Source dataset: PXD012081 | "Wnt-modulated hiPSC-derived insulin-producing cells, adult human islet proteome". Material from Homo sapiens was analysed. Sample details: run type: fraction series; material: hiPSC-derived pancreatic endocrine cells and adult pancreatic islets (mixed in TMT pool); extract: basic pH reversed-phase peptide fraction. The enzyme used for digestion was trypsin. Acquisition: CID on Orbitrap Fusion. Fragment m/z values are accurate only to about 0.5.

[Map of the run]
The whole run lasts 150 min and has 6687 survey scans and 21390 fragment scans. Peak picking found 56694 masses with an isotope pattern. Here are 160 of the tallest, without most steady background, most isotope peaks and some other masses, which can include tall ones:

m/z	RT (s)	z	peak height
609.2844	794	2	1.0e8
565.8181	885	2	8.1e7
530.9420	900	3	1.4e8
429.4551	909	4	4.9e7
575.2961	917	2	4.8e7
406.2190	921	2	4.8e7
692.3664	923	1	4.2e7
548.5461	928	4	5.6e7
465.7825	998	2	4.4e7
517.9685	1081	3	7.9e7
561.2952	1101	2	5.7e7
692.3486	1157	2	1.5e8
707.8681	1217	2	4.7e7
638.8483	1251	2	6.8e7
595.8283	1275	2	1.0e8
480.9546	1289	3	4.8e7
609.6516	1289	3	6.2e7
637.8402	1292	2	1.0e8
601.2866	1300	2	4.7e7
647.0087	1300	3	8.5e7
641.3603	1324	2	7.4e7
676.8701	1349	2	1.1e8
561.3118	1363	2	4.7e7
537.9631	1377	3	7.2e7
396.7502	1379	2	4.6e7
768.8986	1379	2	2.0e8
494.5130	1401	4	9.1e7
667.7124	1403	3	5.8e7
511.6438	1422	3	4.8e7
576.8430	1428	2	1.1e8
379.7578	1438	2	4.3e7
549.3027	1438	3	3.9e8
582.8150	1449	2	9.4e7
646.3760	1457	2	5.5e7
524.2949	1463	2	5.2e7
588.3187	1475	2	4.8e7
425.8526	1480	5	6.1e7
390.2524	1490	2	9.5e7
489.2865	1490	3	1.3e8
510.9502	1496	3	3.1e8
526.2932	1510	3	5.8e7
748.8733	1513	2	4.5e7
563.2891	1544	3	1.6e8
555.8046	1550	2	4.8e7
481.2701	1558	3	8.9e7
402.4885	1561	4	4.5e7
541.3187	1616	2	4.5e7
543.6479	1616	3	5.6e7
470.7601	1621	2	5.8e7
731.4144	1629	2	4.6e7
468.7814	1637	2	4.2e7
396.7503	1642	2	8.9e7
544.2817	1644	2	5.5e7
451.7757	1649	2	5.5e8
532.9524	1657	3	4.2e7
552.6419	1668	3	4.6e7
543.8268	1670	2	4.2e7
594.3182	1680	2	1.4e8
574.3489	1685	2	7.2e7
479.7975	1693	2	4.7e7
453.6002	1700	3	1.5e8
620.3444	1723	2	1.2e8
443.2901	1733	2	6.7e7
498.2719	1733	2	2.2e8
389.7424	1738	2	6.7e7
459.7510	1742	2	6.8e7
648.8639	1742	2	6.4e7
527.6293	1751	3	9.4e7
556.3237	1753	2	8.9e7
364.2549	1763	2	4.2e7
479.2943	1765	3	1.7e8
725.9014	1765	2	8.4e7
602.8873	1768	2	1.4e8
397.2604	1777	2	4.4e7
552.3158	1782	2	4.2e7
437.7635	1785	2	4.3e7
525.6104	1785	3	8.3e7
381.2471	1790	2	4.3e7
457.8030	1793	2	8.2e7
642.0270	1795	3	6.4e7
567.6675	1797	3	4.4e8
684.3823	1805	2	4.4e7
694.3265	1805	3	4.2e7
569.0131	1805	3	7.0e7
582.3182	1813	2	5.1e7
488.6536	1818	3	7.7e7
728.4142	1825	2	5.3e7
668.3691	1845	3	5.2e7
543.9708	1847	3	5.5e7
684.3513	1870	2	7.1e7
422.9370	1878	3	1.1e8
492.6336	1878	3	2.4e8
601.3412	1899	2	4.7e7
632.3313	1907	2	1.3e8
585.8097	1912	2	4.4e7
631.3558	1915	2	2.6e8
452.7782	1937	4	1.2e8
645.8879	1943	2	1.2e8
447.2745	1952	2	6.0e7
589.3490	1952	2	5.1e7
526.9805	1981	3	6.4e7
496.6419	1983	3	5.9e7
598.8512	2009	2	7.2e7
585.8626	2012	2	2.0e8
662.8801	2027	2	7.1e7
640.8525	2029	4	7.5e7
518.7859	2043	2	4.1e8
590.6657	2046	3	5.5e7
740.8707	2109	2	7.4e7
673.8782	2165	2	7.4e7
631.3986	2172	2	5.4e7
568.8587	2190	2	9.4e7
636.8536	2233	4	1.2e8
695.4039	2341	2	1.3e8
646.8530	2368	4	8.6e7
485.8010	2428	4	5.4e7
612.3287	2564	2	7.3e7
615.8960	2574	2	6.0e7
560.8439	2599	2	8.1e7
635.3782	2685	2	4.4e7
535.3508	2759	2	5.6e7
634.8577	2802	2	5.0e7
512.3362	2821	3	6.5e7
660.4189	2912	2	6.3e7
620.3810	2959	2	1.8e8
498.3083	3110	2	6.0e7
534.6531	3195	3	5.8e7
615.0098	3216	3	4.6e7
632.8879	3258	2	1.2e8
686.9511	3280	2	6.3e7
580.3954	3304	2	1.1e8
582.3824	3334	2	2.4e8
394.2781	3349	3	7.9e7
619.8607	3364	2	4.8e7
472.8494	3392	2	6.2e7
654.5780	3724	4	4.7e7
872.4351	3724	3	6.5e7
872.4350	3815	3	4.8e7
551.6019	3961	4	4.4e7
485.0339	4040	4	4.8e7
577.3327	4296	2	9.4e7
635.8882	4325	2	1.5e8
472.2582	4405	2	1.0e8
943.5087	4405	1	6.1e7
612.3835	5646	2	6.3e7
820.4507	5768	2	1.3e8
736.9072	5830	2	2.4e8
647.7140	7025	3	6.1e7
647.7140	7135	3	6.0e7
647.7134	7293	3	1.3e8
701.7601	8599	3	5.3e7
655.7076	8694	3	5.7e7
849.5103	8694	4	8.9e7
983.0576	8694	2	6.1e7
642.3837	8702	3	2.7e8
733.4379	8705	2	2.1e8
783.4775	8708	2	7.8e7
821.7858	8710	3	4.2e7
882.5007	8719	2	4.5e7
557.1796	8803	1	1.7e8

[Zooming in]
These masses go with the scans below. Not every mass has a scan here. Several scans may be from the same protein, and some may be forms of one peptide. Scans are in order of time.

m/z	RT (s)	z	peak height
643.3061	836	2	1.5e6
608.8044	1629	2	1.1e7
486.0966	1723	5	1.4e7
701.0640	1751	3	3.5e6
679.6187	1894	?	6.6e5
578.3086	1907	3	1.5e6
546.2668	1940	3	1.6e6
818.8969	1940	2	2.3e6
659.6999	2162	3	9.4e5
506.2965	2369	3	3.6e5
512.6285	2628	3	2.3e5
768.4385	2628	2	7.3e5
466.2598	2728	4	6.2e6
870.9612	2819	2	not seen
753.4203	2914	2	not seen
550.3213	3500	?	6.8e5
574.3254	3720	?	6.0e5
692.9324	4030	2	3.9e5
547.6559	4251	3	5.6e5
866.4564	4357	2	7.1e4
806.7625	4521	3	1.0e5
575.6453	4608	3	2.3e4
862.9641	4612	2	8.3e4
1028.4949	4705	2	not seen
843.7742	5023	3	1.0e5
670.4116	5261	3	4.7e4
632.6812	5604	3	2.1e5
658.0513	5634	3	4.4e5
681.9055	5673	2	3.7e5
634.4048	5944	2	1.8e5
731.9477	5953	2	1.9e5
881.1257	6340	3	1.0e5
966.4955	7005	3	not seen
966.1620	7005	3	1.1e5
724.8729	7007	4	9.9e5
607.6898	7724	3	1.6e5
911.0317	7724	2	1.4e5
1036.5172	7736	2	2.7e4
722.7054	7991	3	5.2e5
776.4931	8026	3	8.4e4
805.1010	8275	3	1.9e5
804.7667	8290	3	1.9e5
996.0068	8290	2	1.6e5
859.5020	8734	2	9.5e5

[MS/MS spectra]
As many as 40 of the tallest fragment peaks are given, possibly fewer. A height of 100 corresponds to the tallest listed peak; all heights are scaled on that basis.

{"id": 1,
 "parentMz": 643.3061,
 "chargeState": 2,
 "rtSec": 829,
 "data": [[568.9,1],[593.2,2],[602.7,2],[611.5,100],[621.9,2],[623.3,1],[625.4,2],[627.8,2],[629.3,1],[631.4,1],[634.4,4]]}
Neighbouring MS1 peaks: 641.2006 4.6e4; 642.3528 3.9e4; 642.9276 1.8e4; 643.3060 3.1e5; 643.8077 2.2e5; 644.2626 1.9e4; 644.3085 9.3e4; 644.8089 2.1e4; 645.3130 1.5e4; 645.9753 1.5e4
ID: (tmt)-FSEM(ox)QNER (uncertain)
From: Poly(A) RNA polymerase, mitochondrial (MTPAP, Q9NVV4), if the peptide is right
Annotation: 634.4 [precursor-H2O^2]

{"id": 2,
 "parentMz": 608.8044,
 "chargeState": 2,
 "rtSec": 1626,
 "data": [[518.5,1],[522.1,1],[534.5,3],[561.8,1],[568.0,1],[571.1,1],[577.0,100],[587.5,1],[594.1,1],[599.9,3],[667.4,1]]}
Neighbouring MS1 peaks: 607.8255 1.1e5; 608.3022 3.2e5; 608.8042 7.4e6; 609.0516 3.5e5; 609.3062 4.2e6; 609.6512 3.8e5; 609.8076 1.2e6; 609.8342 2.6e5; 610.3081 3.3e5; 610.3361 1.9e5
ID: (tmt)-GFC(cam)M(ox)STLR (uncertain)
From: WD repeat-containing protein 48 (WDR48, Q8TAF3), if the peptide is right
Annotation: 599.9 [precursor-H2O^2]

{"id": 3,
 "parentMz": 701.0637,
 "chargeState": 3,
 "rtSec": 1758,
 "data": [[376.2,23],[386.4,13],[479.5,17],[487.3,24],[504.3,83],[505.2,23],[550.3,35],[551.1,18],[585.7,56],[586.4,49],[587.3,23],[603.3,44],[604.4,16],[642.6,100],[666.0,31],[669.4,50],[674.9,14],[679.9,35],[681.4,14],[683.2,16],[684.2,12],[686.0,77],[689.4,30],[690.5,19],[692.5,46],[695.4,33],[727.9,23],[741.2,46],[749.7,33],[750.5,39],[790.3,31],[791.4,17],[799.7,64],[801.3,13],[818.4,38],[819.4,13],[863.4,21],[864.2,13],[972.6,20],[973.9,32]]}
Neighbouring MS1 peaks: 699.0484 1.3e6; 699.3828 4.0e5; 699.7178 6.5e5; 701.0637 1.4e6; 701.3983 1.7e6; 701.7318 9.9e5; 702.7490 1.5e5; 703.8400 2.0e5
ID: (tmt)-QRQEGEAAALNTVQK(tmt) (secure)
From: Rootletin (CROCC, Q5TZA2)
Annotation: 376.2 [y(1)], 386.4 [b(4)^2], 479.5 [b(6)^2], 487.3 [y(2)-NH3], 504.3 [y(2)], 505.2 [y(2)+i], 550.3 [b(8)^2], 585.7 [b(9)^2], 603.3 [y(3)], 604.4 [y(3)+i], 642.6 [b(10)^2], 666.0 [y(11)^2], 749.7 [b(12)^2], 799.7 [b(13)^2], 818.4 [y(5)], 819.4 [y(5)+i], 863.4 [b(14)^2 or y(14)-H2O^2]

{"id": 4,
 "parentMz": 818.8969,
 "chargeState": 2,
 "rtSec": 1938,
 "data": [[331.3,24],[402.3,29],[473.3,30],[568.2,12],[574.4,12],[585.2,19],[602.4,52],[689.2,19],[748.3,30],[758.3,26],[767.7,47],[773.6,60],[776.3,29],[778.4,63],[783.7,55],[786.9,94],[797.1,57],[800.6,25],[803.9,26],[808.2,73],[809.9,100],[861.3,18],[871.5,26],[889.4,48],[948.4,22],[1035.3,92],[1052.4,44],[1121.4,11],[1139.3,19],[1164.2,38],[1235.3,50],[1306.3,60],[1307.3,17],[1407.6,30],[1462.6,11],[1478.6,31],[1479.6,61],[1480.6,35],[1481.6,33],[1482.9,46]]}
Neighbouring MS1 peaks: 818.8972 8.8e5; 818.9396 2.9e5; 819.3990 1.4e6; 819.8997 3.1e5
ID: (tmt)-TAAESSLYSC(cam)YR (secure)
From: Ganglioside-induced differentiation-associated protein 2 (GDAP2, Q9NXN4)
Annotation: 331.3 [b(1)], 402.3 [b(2)], 473.3 [b(3)], 568.2 [y(4)-NH3], 585.2 [y(4)], 602.4 [b(4)], 689.2 [b(5)], 748.3 [y(5)], 758.3 [b(6)-H2O], 776.3 [b(6)], 809.9 [precursor-H2O^2], 861.3 [y(6)], 871.5 [b(7)-H2O], 889.4 [b(7)], 948.4 [y(7)], 1035.3 [y(8)], 1052.4 [b(8)], 1121.4 [b(9)-H2O], 1139.3 [b(9)], 1164.2 [y(9)], 1235.3 [y(10)], 1306.3 [y(11)], 1307.3 [y(11)+i], 1462.6 [b(11)]

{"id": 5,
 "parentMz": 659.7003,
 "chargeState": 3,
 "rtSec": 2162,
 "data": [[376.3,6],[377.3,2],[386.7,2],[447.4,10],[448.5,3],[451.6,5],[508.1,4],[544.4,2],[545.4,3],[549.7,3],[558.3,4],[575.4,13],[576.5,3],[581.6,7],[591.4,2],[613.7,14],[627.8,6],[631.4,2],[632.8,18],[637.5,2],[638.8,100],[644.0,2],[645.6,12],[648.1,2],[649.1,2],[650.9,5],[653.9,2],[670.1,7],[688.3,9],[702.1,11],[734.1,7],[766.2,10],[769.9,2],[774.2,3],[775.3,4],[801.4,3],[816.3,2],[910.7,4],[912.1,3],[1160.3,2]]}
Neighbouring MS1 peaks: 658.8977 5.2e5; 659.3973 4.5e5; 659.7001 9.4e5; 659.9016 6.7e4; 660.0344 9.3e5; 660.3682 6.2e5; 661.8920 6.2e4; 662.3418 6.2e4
ID: (tmt)-RQEEELM(ox)QLQAK(tmt) (probable)
From: Tyrosine-protein phosphatase non-receptor type 13 (PTPN13, Q12923)
Annotation: 376.3 [y(1)], 377.3 [y(1)+i], 447.4 [y(2)], 448.5 [y(2)+i], 508.1 [b(6)^2], 558.3 [y(3)-NH3], 575.4 [y(3)], 576.5 [y(3)+i], 581.6 [b(7)^2], 645.6 [b(8)^2], 688.3 [y(4)], 702.1 [b(9)^2], 766.2 [b(10)^2], 801.4 [b(11)^2]

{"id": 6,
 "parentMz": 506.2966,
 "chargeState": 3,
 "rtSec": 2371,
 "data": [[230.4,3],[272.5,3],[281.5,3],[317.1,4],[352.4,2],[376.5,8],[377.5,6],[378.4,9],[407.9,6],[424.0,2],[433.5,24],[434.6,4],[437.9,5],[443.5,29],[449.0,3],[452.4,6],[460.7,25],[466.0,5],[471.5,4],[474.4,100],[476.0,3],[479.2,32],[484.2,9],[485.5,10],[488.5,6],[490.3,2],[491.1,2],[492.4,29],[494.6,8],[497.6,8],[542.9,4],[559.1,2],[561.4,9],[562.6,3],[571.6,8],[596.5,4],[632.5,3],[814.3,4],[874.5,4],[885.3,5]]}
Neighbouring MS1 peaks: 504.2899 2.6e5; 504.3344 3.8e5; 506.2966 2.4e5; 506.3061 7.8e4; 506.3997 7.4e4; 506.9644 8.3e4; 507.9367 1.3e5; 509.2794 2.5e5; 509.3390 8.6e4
ID: (tmt)-AEVN(deam)GLAAQGK(tmt) (favoured)
From: Fructose-bisphosphate aldolase C (ALDOC, P09972), if the peptide is right
Annotation: 376.5 [y(1)], 407.9 [b(6)^2], 433.5 [y(2)], 434.6 [y(2)+i], 443.5 [b(7)^2], 479.2 [b(8)^2], 542.9 [b(9)^2], 561.4 [y(3)], 562.6 [y(3)+i], 571.6 [b(10)^2], 632.5 [y(4)]

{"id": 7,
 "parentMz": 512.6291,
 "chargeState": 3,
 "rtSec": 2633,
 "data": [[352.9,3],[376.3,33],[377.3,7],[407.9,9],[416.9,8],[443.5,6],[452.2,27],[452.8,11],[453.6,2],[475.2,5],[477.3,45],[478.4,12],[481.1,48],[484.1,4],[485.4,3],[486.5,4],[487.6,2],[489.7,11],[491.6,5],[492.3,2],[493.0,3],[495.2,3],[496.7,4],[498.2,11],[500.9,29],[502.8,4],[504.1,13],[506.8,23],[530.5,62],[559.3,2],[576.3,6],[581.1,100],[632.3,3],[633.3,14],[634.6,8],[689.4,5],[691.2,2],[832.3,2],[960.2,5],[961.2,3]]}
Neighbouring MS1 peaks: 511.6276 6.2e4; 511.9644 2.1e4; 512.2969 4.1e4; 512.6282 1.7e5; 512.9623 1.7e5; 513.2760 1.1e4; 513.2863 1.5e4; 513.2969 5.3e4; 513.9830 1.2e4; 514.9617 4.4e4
ID: (tmt)-SDAESLAGVTK(tmt) (secure)
From: Tyrosine-protein phosphatase non-receptor type 13 (PTPN13, Q12923)
Annotation: 352.9 [y(5)^2], 376.3 [y(1)], 377.3 [y(1)+i], 407.9 [b(6)-H2O^2], 416.9 [b(6)^2], 452.2 [b(7)^2], 452.8 [y(7)^2], 475.2 [a(3)], 477.3 [y(2)], 478.4 [y(2)+i], 481.1 [b(8)^2], 506.8 [precursor-H2O^3], 530.5 [b(9)^2], 559.3 [y(3)-NH3], 576.3 [y(3)], 581.1 [b(10)^2], 632.3 [b(4)], 633.3 [y(4)], 832.3 [b(6)]

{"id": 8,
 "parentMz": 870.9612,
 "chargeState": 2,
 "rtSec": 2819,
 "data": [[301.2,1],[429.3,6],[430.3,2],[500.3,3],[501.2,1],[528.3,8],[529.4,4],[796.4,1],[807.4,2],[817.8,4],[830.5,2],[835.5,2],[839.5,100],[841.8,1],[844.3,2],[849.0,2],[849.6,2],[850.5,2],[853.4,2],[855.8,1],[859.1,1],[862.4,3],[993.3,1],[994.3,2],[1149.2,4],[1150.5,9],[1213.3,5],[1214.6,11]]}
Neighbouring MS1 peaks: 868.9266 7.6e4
ID: (tmt)-AQVPGPLTPEM(ox)EAR (probable)
From: tRNA endonuclease ANKZF1 (ANKZF1, Q9H8Y5)
Annotation: 429.3 [b(2)], 430.3 [b(2)+i], 500.3 [a(3)], 528.3 [b(3)], 529.4 [b(3)+i], 849.6 [y(7)]

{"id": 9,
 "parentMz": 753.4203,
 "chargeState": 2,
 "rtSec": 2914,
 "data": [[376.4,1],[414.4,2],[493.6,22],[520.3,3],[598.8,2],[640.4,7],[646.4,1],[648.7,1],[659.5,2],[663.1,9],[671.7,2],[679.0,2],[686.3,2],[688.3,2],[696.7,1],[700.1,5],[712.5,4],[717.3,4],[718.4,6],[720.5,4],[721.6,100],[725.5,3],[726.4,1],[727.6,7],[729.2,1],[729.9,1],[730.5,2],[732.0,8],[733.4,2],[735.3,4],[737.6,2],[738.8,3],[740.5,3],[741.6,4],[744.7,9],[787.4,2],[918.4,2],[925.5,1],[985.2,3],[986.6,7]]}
ID: (tmt)-SASLAQVNAM(ox)LR (probable)
From: Rootletin (CROCC, Q5TZA2)
Annotation: 659.5 [b(5)], 744.7 [precursor-H2O^2]

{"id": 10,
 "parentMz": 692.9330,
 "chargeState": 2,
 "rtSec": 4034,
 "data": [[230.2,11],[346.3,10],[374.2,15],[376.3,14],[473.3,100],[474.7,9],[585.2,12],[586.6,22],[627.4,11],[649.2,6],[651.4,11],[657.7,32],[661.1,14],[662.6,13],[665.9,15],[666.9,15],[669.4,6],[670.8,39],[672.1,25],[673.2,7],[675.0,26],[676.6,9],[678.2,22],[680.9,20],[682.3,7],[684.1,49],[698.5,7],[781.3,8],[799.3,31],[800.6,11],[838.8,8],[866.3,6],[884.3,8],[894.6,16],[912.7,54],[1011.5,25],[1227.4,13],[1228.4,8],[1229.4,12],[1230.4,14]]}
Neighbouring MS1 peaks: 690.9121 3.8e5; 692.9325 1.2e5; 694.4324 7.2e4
ID: (tmt)-GSPNLTLPK(tmt) (secure)
From: Tyrosine-protein phosphatase non-receptor type 13 (PTPN13, Q12923)
Annotation: 346.3 [a(2)], 374.2 [b(2)], 376.3 [y(1)], 473.3 [y(2)], 585.2 [b(4)], 586.6 [y(3)], 669.4 [y(4)-H2O], 684.1 [precursor-H2O^2], 698.5 [b(5)], 781.3 [b(6)-H2O], 799.3 [b(6)], 800.6 [y(5)], 894.6 [b(7)-H2O], 912.7 [b(7)], 1011.5 [y(7)]

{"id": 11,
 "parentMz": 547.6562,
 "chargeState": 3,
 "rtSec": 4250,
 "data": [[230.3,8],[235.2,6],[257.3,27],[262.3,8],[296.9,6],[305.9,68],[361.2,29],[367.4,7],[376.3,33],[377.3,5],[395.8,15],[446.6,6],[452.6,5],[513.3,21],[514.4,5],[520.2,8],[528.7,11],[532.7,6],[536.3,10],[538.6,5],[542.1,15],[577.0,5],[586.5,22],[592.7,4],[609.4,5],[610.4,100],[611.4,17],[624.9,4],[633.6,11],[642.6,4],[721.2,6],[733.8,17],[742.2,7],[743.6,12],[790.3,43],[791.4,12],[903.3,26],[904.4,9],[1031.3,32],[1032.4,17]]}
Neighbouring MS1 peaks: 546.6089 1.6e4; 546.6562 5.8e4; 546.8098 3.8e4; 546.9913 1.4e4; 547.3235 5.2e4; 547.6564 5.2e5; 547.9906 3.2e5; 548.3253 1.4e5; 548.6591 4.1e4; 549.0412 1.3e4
ID: (tmt)-NLEFGLQPHK(tmt) (secure)
From: G/T mismatch-specific thymine DNA glycosylase (TDG, Q13569)
Annotation: 257.3 [y(2)^2], 305.9 [y(3)^2], 376.3 [y(1)], 377.3 [y(1)+i], 395.8 [b(5)^2 or y(8)^3], 452.6 [b(6)^2], 513.3 [y(2)], 514.4 [y(2)+i], 528.7 [y(7)^2], 586.5 [b(3)], 610.4 [y(3)], 611.4 [y(3)+i], 633.6 [b(9)^2], 790.3 [b(5)], 791.4 [b(5)+i], 903.3 [b(6)], 904.4 [b(6)+i], 1031.3 [b(7)], 1032.4 [b(7)+i]

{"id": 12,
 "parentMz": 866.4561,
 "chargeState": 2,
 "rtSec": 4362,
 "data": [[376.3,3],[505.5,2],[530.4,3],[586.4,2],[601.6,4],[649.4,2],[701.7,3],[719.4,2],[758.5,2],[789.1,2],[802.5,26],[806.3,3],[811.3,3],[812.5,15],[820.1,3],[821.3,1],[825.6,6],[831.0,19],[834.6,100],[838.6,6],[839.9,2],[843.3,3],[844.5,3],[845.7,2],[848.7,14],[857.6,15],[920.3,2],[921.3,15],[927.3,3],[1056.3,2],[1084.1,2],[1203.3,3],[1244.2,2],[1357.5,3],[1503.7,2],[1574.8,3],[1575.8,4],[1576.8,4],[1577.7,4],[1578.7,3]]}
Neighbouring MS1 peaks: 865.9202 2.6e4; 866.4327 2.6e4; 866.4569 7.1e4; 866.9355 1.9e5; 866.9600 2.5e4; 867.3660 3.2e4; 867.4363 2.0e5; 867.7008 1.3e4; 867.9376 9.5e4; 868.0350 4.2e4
ID: (tmt)-NVEM(ox)FM(ox)TIEK(tmt) (probable)
From: SWI/SNF complex subunit SMARCC2 (SMARCC2, Q8TAQ2)
Annotation: 376.3 [y(1)], 848.7 [y(5)-H2O or b(5)-H2O], 857.6 [precursor-H2O^2]

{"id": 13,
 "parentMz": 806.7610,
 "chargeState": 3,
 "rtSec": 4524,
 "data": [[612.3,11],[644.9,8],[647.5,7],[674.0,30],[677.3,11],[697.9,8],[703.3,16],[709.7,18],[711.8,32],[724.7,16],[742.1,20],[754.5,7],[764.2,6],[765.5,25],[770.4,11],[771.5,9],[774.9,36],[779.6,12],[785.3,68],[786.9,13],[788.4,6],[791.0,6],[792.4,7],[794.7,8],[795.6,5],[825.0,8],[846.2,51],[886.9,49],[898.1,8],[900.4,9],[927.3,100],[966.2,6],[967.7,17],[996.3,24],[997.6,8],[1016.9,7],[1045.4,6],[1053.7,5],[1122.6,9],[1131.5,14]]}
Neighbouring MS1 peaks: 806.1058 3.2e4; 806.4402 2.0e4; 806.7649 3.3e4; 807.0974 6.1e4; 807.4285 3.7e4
ID: (tmt)-RAFREEFGAEPELAVSAPGR (probable)
From: Galactokinase (GALK1, P51570)
Annotation: 644.9 [b(15)^3], 647.5 [b(9)^2], 674.0 [b(16)^3], 711.8 [b(10)^2], 765.5 [y(15)^2], 770.4 [y(8)], 825.0 [b(12)^2], 1016.9 [y(19)^2], 1045.4 [b(17)^2], 1122.6 [b(19)^2]

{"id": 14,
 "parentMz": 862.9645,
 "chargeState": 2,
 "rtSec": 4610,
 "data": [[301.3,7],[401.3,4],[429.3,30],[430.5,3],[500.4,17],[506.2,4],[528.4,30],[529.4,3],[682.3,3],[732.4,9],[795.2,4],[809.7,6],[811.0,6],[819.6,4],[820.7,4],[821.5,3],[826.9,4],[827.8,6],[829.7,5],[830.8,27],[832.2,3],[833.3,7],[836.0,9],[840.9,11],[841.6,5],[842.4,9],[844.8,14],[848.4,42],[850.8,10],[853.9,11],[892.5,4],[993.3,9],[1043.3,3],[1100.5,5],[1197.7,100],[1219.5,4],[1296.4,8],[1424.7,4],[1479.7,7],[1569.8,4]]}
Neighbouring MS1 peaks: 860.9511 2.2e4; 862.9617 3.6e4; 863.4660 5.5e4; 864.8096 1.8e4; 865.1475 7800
Against scan 8, this peptide measures about 15.99 Da lighter. The peaks in common include that scan's b(2) and b(3). Moved by the same mass: scan 8's y(7) to 833.3.
ID: (tmt)-AQVPGPLTPEMEAR (secure)
From: tRNA endonuclease ANKZF1 (ANKZF1, Q9H8Y5)
Annotation: 301.3 [b(1)], 401.3 [a(2)], 429.3 [b(2)], 430.5 [b(2)+i], 500.4 [a(3)], 506.2 [y(4)], 528.4 [b(3)], 529.4 [b(3)+i], 682.3 [b(5)], 732.4 [y(6)], 833.3 [y(7)], 853.9 [precursor-H2O^2], 892.5 [b(7)], 1100.5 [y(10)], 1197.7 [y(11)], 1424.7 [y(13)], 1479.7 [b(12)]

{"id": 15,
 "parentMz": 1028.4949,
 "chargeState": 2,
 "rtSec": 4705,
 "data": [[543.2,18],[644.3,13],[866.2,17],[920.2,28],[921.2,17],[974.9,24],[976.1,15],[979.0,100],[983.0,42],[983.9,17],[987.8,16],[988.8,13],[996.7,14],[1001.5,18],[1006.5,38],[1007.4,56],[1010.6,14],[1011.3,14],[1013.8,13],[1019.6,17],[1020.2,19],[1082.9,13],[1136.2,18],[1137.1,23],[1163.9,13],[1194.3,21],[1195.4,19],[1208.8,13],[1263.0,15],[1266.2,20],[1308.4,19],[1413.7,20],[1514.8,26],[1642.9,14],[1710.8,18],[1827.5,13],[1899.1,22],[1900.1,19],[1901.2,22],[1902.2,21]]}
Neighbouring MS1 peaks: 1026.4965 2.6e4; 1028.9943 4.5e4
ID: (tmt)-GGAGATFEC(cam)NIC(cam)LETAR (probable)
From: E3 ubiquitin-protein ligase RNF5 (RNF5, Q99942)
Annotation: 543.2 [b(5)], 644.3 [b(6)], 920.2 [b(8)], 921.2 [b(8)+i], 976.1 [y(8)], 1019.6 [precursor-H2O^2], 1136.2 [y(9)], 1194.3 [b(10)], 1195.4 [b(10)+i]

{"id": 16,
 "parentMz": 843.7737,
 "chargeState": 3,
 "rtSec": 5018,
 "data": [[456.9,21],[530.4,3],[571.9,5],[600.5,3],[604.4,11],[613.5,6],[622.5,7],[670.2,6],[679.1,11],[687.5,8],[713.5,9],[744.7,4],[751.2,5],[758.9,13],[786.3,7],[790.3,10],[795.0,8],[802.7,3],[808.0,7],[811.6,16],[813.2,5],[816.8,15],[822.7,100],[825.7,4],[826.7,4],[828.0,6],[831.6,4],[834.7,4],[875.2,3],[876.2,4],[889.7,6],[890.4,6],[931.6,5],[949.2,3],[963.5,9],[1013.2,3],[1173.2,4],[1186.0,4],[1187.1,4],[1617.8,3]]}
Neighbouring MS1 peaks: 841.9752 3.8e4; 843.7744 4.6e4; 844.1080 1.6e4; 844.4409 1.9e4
ID: (tmt)-K(tmt)IPDTETLC(cam)YVM(ox)PSSSAR (probable)
From: G/T mismatch-specific thymine DNA glycosylase (TDG, Q13569)
Annotation: 456.9 [b(4)^2], 571.9 [b(6)^2], 604.4 [y(6)], 622.5 [b(7)^2], 679.1 [b(8)^2], 751.2 [y(7)], 758.9 [y(13)^2 or b(9)^2], 831.6 [b(10)-H2O^2], 963.5 [b(12)^2], 1617.8 [y(14)]

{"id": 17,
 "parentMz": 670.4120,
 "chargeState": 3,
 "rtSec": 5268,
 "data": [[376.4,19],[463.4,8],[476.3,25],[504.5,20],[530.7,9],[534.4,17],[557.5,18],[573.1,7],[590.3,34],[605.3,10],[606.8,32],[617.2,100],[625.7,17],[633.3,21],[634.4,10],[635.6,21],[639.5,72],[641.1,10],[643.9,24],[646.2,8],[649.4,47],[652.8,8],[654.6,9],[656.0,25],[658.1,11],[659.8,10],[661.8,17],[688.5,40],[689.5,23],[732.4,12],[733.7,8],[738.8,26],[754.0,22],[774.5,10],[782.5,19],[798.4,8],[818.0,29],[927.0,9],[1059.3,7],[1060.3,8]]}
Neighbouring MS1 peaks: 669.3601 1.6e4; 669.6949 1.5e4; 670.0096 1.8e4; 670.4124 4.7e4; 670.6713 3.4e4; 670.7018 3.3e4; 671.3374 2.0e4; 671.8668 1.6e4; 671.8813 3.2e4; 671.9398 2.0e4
ID: (tmt)-VK(tmt)GFC(cam)QVVVASK(tmt) (secure)
From: Solute carrier family 12 member 4 (SLC12A4, Q9UP95)
Annotation: 376.4 [y(1)], 463.4 [y(2)], 534.4 [y(3)], 590.3 [b(6)^2], 633.3 [y(4)], 634.4 [y(4)+i], 639.5 [b(7)^2], 732.4 [y(5)], 738.8 [b(9)^2], 818.0 [b(11)^2]

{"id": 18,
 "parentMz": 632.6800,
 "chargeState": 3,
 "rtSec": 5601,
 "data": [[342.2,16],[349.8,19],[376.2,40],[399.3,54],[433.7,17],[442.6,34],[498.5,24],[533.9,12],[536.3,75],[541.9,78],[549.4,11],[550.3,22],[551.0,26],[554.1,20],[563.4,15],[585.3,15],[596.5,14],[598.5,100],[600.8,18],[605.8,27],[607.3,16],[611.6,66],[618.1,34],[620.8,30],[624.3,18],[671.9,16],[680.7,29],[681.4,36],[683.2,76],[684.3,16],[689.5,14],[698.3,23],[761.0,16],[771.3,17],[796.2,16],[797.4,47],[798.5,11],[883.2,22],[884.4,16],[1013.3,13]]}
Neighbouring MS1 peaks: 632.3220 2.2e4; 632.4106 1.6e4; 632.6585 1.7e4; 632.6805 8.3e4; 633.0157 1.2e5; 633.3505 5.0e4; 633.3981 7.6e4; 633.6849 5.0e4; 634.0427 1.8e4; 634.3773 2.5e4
ID: (tmt)-AANVLVSESLM(ox)C(cam)K(tmt) (secure)
From: Tyrosine-protein kinase Lyn (LYN, P07948)
Annotation: 342.2 [y(3)^2], 376.2 [y(1)], 399.3 [b(6)^2], 442.6 [b(7)^2], 536.3 [y(2)], 550.3 [y(7)^2], 551.0 [b(9)^2], 585.3 [b(4)], 598.5 [b(10)-H2O^2], 607.3 [b(10)^2], 671.9 [b(11)-H2O^2], 680.7 [b(11)^2], 683.2 [y(3)], 684.3 [y(3)+i], 698.3 [b(5)], 761.0 [b(12)^2], 796.2 [y(4)], 797.4 [b(6)], 883.2 [y(5)]

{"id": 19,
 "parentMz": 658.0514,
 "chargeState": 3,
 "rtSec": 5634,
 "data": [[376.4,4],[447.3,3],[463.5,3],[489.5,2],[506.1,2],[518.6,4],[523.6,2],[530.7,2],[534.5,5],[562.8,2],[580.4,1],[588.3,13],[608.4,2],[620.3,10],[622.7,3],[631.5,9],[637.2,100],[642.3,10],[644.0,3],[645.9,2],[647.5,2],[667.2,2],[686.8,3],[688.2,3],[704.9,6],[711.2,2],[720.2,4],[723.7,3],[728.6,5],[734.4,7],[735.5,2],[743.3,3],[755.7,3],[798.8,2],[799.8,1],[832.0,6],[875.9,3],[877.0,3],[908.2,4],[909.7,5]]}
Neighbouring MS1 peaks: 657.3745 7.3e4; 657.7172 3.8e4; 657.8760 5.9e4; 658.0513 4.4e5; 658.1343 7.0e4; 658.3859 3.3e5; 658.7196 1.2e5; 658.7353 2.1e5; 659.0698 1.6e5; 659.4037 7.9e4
ID: (tmt)-M(ox)K(tmt)EFLDSLASK(tmt) (probable)
From: Transcriptional regulator QRICH1 (QRICH1, Q2TAL8)
Annotation: 376.4 [y(1)], 463.5 [y(2)], 534.5 [y(3)], 620.3 [y(9)^2 or b(6)^2], 720.2 [b(8)^2], 755.7 [b(9)^2]

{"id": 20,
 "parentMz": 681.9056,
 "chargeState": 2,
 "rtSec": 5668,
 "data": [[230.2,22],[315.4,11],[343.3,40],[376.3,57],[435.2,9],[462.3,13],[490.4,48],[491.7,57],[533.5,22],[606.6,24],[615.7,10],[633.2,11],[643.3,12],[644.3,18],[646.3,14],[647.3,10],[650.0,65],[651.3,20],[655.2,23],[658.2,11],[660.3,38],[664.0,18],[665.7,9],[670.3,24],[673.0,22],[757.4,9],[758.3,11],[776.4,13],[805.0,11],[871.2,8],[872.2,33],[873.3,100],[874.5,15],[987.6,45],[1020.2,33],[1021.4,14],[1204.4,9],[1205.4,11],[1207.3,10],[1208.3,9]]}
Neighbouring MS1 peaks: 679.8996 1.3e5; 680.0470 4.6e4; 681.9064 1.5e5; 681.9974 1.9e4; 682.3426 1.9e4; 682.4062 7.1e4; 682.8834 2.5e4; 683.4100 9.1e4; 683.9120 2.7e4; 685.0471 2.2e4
ID: (tmt)-LFPAVDDK(tmt) (secure)
From: WD repeat-containing protein 19 (WDR19, Q8NEZ3)
Annotation: 315.4 [a(1)], 343.3 [b(1)], 376.3 [y(1)], 462.3 [a(2)], 490.4 [b(2)], 606.6 [y(3)], 658.2 [b(4)], 673.0 [precursor-H2O^2], 757.4 [b(5)], 776.4 [y(5)], 873.3 [y(6)], 987.6 [b(7)]

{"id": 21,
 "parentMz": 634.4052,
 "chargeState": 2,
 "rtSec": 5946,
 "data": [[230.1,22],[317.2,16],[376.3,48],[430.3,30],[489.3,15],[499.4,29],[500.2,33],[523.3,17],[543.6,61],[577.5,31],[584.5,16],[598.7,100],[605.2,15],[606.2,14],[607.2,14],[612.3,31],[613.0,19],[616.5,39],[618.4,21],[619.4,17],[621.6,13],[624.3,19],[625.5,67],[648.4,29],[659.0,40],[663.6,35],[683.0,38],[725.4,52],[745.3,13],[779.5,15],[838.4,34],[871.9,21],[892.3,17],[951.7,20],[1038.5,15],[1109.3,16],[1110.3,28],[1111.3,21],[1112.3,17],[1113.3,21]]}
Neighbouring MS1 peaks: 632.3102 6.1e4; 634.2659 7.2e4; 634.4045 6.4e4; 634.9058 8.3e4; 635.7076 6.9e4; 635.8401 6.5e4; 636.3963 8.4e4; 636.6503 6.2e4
ID: (tmt)-SLLTTFK(tmt) (secure)
From: Terminal uridylyltransferase 7 (TUT7, Q5VYS8)
Annotation: 317.2 [b(1)], 376.3 [y(1)], 430.3 [b(2)], 523.3 [y(2)], 543.6 [b(3)], 624.3 [y(3)], 625.5 [precursor-H2O^2], 725.4 [y(4)], 745.3 [b(5)], 838.4 [y(5)], 951.7 [y(6)]

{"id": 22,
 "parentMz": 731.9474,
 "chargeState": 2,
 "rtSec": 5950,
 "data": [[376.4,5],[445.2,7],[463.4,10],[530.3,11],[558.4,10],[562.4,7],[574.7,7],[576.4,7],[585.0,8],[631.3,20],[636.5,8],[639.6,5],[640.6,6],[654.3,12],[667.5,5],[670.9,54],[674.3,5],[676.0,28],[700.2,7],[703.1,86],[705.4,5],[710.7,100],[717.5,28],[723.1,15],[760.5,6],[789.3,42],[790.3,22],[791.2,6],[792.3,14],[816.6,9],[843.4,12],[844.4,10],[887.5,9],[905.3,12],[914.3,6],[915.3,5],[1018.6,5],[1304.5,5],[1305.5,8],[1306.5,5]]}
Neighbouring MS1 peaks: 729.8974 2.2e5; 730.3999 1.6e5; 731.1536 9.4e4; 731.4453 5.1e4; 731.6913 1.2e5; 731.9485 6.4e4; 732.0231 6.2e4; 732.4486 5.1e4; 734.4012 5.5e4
ID: (tmt)-TNIISELSK(tmt) (probable)
From: Centrosomal protein POC5 (POC5, Q8NA72)
Annotation: 376.4 [y(1)], 463.4 [y(2)], 530.3 [a(3)], 558.4 [b(3)], 576.4 [y(3)], 654.3 [b(4)-NH3], 705.4 [y(4)], 723.1 [precursor-H2O^2], 792.3 [y(5)], 887.5 [b(6)], 905.3 [y(6)], 1018.6 [y(7)]

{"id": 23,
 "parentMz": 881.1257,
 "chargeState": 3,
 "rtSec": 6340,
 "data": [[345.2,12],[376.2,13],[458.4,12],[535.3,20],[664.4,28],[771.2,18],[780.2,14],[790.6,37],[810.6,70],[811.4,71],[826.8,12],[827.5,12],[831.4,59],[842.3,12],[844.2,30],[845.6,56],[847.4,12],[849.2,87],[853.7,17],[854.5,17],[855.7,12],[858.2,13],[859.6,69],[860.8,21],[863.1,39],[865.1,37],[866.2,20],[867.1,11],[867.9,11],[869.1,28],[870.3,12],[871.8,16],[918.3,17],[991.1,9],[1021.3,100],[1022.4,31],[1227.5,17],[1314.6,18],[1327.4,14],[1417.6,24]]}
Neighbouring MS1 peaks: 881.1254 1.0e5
ID: (tmt)-EVPPQLQPPVPEAAQPSPSAGC(cam)R (uncertain)
From: Calpain-15 (CAPN15, O75808), if the peptide is right
Annotation: 458.4 [b(2)], 664.4 [y(13)^2], 771.2 [b(12)^2], 780.2 [b(5)], 810.6 [y(16)^2], 831.4 [y(8)], 842.3 [b(14)^2], 1021.3 [b(7)], 1022.4 [b(7)+i], 1314.6 [b(10)], 1327.4 [y(13)]

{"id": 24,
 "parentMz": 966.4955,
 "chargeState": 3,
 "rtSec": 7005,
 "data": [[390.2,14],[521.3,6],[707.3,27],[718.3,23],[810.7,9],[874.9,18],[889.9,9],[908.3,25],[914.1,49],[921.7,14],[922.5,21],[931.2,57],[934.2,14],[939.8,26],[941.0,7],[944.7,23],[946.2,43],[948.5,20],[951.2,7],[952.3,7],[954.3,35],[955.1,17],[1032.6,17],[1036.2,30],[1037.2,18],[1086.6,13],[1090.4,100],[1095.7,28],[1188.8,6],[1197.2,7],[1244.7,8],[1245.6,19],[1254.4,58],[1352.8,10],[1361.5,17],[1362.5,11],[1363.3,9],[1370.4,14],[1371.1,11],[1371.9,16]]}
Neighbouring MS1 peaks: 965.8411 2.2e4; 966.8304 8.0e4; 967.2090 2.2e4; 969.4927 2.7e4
ID: (tmt)-YQADITDLLK(tmt)EGEEDGRDQSR at M+1 (secure)
From: Metastasis-associated protein MTA1 (MTA1, Q13330)
Annotation: 390.2 [y(3)], 521.3 [b(2)], 707.3 [b(4)], 718.3 [y(6)], 810.7 [b(10)^2], 874.9 [b(11)^2 or y(13)^2], 908.3 [b(20)^3], 921.7 [b(6)], 931.2 [y(14)^2], 1032.6 [b(14)^2], 1086.6 [y(17)-H2O^2], 1090.4 [b(15)^2], 1095.7 [y(17)^2], 1188.8 [y(19)^2], 1244.7 [b(9)-H2O], 1254.4 [b(18)^2], 1352.8 [b(20)-H2O^2], 1361.5 [b(20)^2]

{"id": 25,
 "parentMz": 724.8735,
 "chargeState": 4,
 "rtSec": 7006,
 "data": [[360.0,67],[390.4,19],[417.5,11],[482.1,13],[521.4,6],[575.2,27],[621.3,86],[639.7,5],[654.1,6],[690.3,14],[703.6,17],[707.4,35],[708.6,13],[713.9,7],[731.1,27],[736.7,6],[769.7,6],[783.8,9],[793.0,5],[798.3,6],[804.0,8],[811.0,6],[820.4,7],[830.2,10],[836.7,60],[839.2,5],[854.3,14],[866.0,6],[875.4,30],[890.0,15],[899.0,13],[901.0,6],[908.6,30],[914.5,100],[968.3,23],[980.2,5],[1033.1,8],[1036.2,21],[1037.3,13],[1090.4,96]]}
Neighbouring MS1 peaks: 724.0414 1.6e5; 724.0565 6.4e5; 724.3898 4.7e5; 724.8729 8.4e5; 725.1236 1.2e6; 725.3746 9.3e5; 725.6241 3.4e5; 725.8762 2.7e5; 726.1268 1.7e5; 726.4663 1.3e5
ID: (tmt)-YQADITDLLK(tmt)EGEEDGRDQSR (secure)
From: Metastasis-associated protein MTA1 (MTA1, Q13330)
Annotation: 360.0 [y(6)^2], 390.4 [y(3)], 417.5 [y(7)^2], 482.1 [y(8)^2], 521.4 [b(2)], 621.3 [y(14)^3], 639.7 [y(11)^2], 690.3 [b(4)-NH3], 707.4 [b(4)], 731.1 [y(17)^3], 793.0 [y(19)^3], 798.3 [b(17)^3], 820.4 [b(5)], 836.7 [b(18)^3], 875.4 [b(11)^2], 908.6 [b(20)^3], 968.3 [b(13)^2], 1090.4 [b(15)^2]

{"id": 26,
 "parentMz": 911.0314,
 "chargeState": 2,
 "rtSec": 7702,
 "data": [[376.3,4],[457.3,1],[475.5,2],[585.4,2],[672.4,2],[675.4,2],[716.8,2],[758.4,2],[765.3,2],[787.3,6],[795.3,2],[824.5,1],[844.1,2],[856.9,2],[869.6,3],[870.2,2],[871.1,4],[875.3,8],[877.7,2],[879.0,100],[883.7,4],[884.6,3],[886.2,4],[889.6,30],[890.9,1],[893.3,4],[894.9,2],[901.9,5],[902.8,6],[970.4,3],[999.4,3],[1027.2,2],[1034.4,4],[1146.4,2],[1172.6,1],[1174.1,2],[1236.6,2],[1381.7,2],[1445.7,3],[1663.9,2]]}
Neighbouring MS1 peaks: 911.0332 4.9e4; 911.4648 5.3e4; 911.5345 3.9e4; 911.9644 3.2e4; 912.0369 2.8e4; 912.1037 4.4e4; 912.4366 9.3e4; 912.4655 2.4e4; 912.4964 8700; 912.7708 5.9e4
ID: (tmt)-NLQSDVLM(ox)TVVK(tmt) (secure)
From: ATP-dependent DNA/RNA helicase DHX36 (DHX36, Q9H2U1)
Annotation: 376.3 [y(1)], 475.5 [y(2)], 585.4 [b(3)], 672.4 [b(4)], 675.4 [y(4)], 787.3 [b(5)], 869.6 [b(6)-NH3], 886.2 [b(6)], 901.9 [precursor-H2O^2], 999.4 [b(7)], 1034.4 [y(7)], 1236.6 [y(9)], 1445.7 [b(11)]

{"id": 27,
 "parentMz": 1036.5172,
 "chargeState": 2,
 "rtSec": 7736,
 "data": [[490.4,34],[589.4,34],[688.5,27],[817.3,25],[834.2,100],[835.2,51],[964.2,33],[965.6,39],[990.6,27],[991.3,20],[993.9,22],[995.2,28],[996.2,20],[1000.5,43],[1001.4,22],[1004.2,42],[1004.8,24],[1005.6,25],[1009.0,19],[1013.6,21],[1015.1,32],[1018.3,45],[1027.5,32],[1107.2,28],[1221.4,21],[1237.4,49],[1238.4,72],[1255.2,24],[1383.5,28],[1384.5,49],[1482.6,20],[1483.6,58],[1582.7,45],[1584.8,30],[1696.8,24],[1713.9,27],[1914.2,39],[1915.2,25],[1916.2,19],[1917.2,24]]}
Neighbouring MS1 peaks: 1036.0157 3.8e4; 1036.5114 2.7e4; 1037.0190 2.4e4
ID: (tmt)-EEAC(cam)DC(cam)LFEVVNK(tmt) at M+1 (secure)
From: Exportin-T (XPOT, O43592)
Annotation: 490.4 [y(2)], 589.4 [y(3)], 688.5 [y(4)], 817.3 [y(5)], 834.2 [b(5)], 835.2 [b(5)+i], 964.2 [y(6)], 1107.2 [b(7)], 1237.4 [y(8)], 1383.5 [b(9)], 1482.6 [b(10)]

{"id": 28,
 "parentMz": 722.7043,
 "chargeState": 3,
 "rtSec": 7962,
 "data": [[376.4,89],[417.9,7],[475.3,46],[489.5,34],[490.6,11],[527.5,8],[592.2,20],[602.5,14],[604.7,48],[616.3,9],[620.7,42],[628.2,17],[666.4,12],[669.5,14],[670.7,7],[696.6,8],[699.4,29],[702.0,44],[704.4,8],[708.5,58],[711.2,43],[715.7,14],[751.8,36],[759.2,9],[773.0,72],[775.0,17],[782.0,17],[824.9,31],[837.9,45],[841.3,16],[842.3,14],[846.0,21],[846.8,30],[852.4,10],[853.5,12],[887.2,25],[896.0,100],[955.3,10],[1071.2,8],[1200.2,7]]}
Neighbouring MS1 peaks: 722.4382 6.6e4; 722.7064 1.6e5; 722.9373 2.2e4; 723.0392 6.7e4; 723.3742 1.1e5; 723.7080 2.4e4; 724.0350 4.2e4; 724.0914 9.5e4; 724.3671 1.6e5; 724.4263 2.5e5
ID: (tmt)-DYSFVTEENTFEVK(tmt) (secure)
From: Tyrosine-protein phosphatase non-receptor type 13 (PTPN13, Q12923)
Annotation: 376.4 [y(1)], 417.9 [y(5)-H2O^2], 475.3 [y(2)], 527.5 [b(7)-H2O^2], 592.2 [b(8)-H2O^2], 604.7 [y(3)], 699.4 [b(10)-H2O^2], 708.5 [b(10)^2], 751.8 [y(4)], 773.0 [b(11)-H2O^2], 782.0 [b(11)^2], 846.8 [b(12)^2], 887.2 [b(13)-H2O^2], 896.0 [b(13)^2]

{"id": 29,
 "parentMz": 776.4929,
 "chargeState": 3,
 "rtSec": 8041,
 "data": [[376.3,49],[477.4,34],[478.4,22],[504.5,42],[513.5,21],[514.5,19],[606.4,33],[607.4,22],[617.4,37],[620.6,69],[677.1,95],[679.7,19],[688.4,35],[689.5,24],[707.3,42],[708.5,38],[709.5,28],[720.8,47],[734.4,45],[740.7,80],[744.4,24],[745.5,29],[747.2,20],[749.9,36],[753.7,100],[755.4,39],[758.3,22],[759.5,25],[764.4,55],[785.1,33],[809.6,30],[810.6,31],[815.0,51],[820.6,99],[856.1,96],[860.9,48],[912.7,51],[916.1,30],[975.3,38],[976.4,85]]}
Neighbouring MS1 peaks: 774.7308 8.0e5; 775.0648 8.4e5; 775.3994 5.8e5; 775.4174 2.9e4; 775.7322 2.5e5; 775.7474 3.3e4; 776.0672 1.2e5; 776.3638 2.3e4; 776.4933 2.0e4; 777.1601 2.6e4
ID: (tmt)-K(tmt)LILQGQLSEAALQK(tmt) (secure)
From: Ganglioside-induced differentiation-associated protein 2 (GDAP2, Q9NXN4)
Annotation: 376.3 [y(1)], 504.5 [y(2)], 617.4 [y(3)], 620.6 [b(7)^2], 677.1 [b(8)^2], 688.4 [y(4)], 720.8 [b(9)^2], 758.3 [y(12)^2], 759.5 [y(5)], 785.1 [b(10)^2], 820.6 [b(11)^2], 856.1 [b(12)^2], 912.7 [b(13)^2]

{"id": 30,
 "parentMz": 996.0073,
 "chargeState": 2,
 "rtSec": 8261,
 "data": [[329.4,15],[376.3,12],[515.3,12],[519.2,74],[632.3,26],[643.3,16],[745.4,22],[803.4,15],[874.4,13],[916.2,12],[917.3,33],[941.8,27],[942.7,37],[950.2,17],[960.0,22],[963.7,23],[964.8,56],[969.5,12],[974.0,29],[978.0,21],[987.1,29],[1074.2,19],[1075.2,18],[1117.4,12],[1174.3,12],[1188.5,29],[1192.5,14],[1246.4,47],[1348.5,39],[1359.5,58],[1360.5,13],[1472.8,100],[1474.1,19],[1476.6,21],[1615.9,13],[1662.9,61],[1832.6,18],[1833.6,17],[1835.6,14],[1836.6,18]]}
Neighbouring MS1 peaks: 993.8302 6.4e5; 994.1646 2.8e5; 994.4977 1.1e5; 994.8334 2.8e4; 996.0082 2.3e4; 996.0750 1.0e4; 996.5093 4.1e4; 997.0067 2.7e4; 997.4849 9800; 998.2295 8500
ID: (tmt)-VWQC(cam)GGSLEIIPC(cam)SR (secure)
From: Polypeptide N-acetylgalactosaminyltransferase 2 (GALNT2, Q10471)
Annotation: 329.4 [b(1)], 515.3 [b(2)], 519.2 [y(4)], 632.3 [y(5)], 643.3 [b(3)], 745.4 [y(6)], 803.4 [b(4)], 874.4 [y(7)], 917.3 [b(6)], 969.5 [y(8)-H2O], 987.1 [precursor-H2O^2], 1074.2 [y(9)], 1117.4 [b(8)], 1188.5 [y(11)], 1246.4 [b(9)], 1348.5 [y(12)], 1359.5 [b(10)], 1360.5 [b(10)+i], 1472.8 [b(11)], 1476.6 [y(13)], 1662.9 [y(14)]

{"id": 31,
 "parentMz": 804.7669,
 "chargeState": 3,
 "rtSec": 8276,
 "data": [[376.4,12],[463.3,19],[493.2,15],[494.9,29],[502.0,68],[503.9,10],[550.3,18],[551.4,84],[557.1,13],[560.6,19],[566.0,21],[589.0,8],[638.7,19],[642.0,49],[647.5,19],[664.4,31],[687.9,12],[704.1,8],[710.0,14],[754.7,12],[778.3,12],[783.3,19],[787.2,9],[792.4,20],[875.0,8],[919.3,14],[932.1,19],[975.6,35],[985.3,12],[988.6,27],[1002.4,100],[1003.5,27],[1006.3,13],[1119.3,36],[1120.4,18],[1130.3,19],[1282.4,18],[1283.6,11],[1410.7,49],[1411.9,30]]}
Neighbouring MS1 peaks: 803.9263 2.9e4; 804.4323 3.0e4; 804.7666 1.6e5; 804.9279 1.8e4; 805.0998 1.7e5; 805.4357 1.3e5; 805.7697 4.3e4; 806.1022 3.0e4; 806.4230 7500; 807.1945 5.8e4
ID: (tmt)-LSC(cam)SELSLYQPLQNSSK(tmt) (secure)
From: Tyrosine-protein phosphatase non-receptor type 13 (PTPN13, Q12923)
Annotation: 376.4 [y(1)], 463.3 [y(2)], 502.0 [y(7)^2], 503.9 [b(7)^2], 550.3 [y(3)], 551.4 [b(8)-H2O^2], 560.6 [b(8)^2], 566.0 [y(8)^2], 642.0 [b(9)^2], 647.5 [y(9)^2], 664.4 [y(4)], 704.1 [y(10)^2], 754.7 [b(11)^2], 778.3 [a(5)], 792.4 [y(5)], 875.0 [b(13)^2], 919.3 [b(6)], 932.1 [b(14)^2], 975.6 [b(15)^2], 988.6 [b(7)-H2O], 1002.4 [y(7)], 1003.5 [y(7)+i], 1006.3 [b(7)], 1119.3 [b(8)], 1120.4 [b(8)+i], 1130.3 [y(8)], 1282.4 [b(9)], 1283.6 [b(9)+i], 1410.7 [b(10)]

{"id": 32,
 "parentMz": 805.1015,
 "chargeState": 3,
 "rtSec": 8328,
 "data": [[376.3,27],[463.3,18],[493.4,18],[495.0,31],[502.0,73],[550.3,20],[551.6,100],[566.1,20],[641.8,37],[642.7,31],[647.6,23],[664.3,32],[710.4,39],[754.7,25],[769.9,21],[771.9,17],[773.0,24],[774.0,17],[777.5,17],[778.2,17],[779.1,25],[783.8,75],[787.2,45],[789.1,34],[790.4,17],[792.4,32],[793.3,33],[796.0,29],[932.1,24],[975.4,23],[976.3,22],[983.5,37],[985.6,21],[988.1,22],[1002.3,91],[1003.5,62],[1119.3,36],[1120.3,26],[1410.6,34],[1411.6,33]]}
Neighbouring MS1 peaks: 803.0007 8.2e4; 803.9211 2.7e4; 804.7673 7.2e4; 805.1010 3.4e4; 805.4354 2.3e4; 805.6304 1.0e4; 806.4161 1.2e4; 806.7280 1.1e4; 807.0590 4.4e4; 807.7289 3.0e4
ID: (tmt)-LSC(cam)SELSLYQPLQNSSK(tmt) at M+1 (secure)
From: Tyrosine-protein phosphatase non-receptor type 13 (PTPN13, Q12923)
Annotation: 376.3 [y(1)], 463.3 [y(2)], 502.0 [y(7)^2], 550.3 [y(3)], 566.1 [y(8)^2], 641.8 [b(9)^2], 647.6 [y(9)^2], 664.3 [y(4)], 754.7 [b(11)^2], 792.4 [y(5)], 932.1 [b(14)^2], 975.4 [b(15)^2], 1002.3 [y(7)], 1410.6 [b(10)], 1411.6 [b(10)+i]

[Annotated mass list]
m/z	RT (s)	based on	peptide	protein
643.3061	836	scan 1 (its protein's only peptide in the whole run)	(tmt)-FSEM(ox)QNER (uncertain)	MTPAP, if the peptide is right (rests on one peptide)
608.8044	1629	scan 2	(tmt)-GFC(cam)M(ox)STLR (uncertain)	WDR48, if the peptide is right
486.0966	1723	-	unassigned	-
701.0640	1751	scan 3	(tmt)-QRQEGEAAALNTVQK(tmt)	CROCC
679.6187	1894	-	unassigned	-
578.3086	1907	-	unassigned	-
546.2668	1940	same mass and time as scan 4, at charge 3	(tmt)-TAAESSLYSC(cam)YR	GDAP2
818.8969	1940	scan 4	(tmt)-TAAESSLYSC(cam)YR	GDAP2
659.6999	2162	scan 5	(tmt)-RQEEELM(ox)QLQAK(tmt)	PTPN13
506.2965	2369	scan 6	(tmt)-AEVN(deam)GLAAQGK(tmt) (uncertain)	ALDOC, if the peptide is right
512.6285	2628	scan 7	(tmt)-SDAESLAGVTK(tmt)	PTPN13
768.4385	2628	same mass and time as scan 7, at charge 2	(tmt)-SDAESLAGVTK(tmt)	PTPN13
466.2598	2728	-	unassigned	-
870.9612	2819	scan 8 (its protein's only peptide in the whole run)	(tmt)-AQVPGPLTPEM(ox)EAR	ANKZF1 (rests on one peptide)
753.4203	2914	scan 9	(tmt)-SASLAQVNAM(ox)LR	CROCC
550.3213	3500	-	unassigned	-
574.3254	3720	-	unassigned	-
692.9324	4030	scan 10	(tmt)-GSPNLTLPK(tmt)	PTPN13
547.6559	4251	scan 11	(tmt)-NLEFGLQPHK(tmt)	TDG
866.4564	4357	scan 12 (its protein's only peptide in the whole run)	(tmt)-NVEM(ox)FM(ox)TIEK(tmt)	SMARCC2 (rests on one peptide)
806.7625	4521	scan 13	(tmt)-RAFREEFGAEPELAVSAPGR	GALK1
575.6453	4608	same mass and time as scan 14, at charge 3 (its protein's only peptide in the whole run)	(tmt)-AQVPGPLTPEMEAR	ANKZF1 (rests on one peptide)
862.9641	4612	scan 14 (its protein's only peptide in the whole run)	(tmt)-AQVPGPLTPEMEAR	ANKZF1 (rests on one peptide)
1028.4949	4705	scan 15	(tmt)-GGAGATFEC(cam)NIC(cam)LETAR	RNF5
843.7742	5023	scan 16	(tmt)-K(tmt)IPDTETLC(cam)YVM(ox)PSSSAR	TDG
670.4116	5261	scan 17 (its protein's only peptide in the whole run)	(tmt)-VK(tmt)GFC(cam)QVVVASK(tmt)	SLC12A4 (rests on one peptide)
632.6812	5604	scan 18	(tmt)-AANVLVSESLM(ox)C(cam)K(tmt)	LYN
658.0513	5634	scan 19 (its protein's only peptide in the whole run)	(tmt)-M(ox)K(tmt)EFLDSLASK(tmt)	QRICH1 (rests on one peptide)
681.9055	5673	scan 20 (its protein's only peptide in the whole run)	(tmt)-LFPAVDDK(tmt)	WDR19 (rests on one peptide)
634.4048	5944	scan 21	(tmt)-SLLTTFK(tmt)	TUT7
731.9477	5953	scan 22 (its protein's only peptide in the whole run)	(tmt)-TNIISELSK(tmt)	POC5 (rests on one peptide)
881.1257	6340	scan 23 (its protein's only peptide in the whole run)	(tmt)-EVPPQLQPPVPEAAQPSPSAGC(cam)R (uncertain)	CAPN15, if the peptide is right (rests on one peptide)
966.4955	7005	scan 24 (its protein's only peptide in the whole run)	(tmt)-YQADITDLLK(tmt)EGEEDGRDQSR at M+1	MTA1 (rests on one peptide)
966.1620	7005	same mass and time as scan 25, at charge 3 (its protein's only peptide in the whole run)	(tmt)-YQADITDLLK(tmt)EGEEDGRDQSR	MTA1 (rests on one peptide)
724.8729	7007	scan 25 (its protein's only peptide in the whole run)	(tmt)-YQADITDLLK(tmt)EGEEDGRDQSR	MTA1 (rests on one peptide)
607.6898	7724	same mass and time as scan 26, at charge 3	(tmt)-NLQSDVLM(ox)TVVK(tmt)	DHX36
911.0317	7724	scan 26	(tmt)-NLQSDVLM(ox)TVVK(tmt)	DHX36
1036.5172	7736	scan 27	(tmt)-EEAC(cam)DC(cam)LFEVVNK(tmt) at M+1	XPOT
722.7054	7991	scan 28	(tmt)-DYSFVTEENTFEVK(tmt)	PTPN13
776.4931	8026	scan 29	(tmt)-K(tmt)LILQGQLSEAALQK(tmt)	GDAP2
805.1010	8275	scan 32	(tmt)-LSC(cam)SELSLYQPLQNSSK(tmt) at M+1	PTPN13
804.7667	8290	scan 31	(tmt)-LSC(cam)SELSLYQPLQNSSK(tmt)	PTPN13
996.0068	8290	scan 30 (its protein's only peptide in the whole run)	(tmt)-VWQC(cam)GGSLEIIPC(cam)SR	GALNT2 (rests on one peptide)
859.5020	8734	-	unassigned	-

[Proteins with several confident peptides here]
- Scans 3 and 9: 2 peptides of Rootletin (CROCC, Q5TZA2). These scans cover residues 229-240 and 1821-1835 of its 2017 residues.
- Scans 4 and 29: 2 peptides of Ganglioside-induced differentiation-associated protein 2 (GDAP2, Q9NXN4). These scans cover residues 139-150 and 299-313 of its 497 residues.
- Scans 5, 7, 10, 28, 31 and 32: 5 peptides of Tyrosine-protein phosphatase non-receptor type 13 (PTPN13, Q12923). These scans cover residues 482-493, 935-951, 1010-1020, 1490-1503 and 2031-2039 of its 2485 residues.
- Scans 11 and 16: 2 peptides of G/T mismatch-specific thymine DNA glycosylase (TDG, Q13569). These scans cover residues 249-275 of its 410 residues.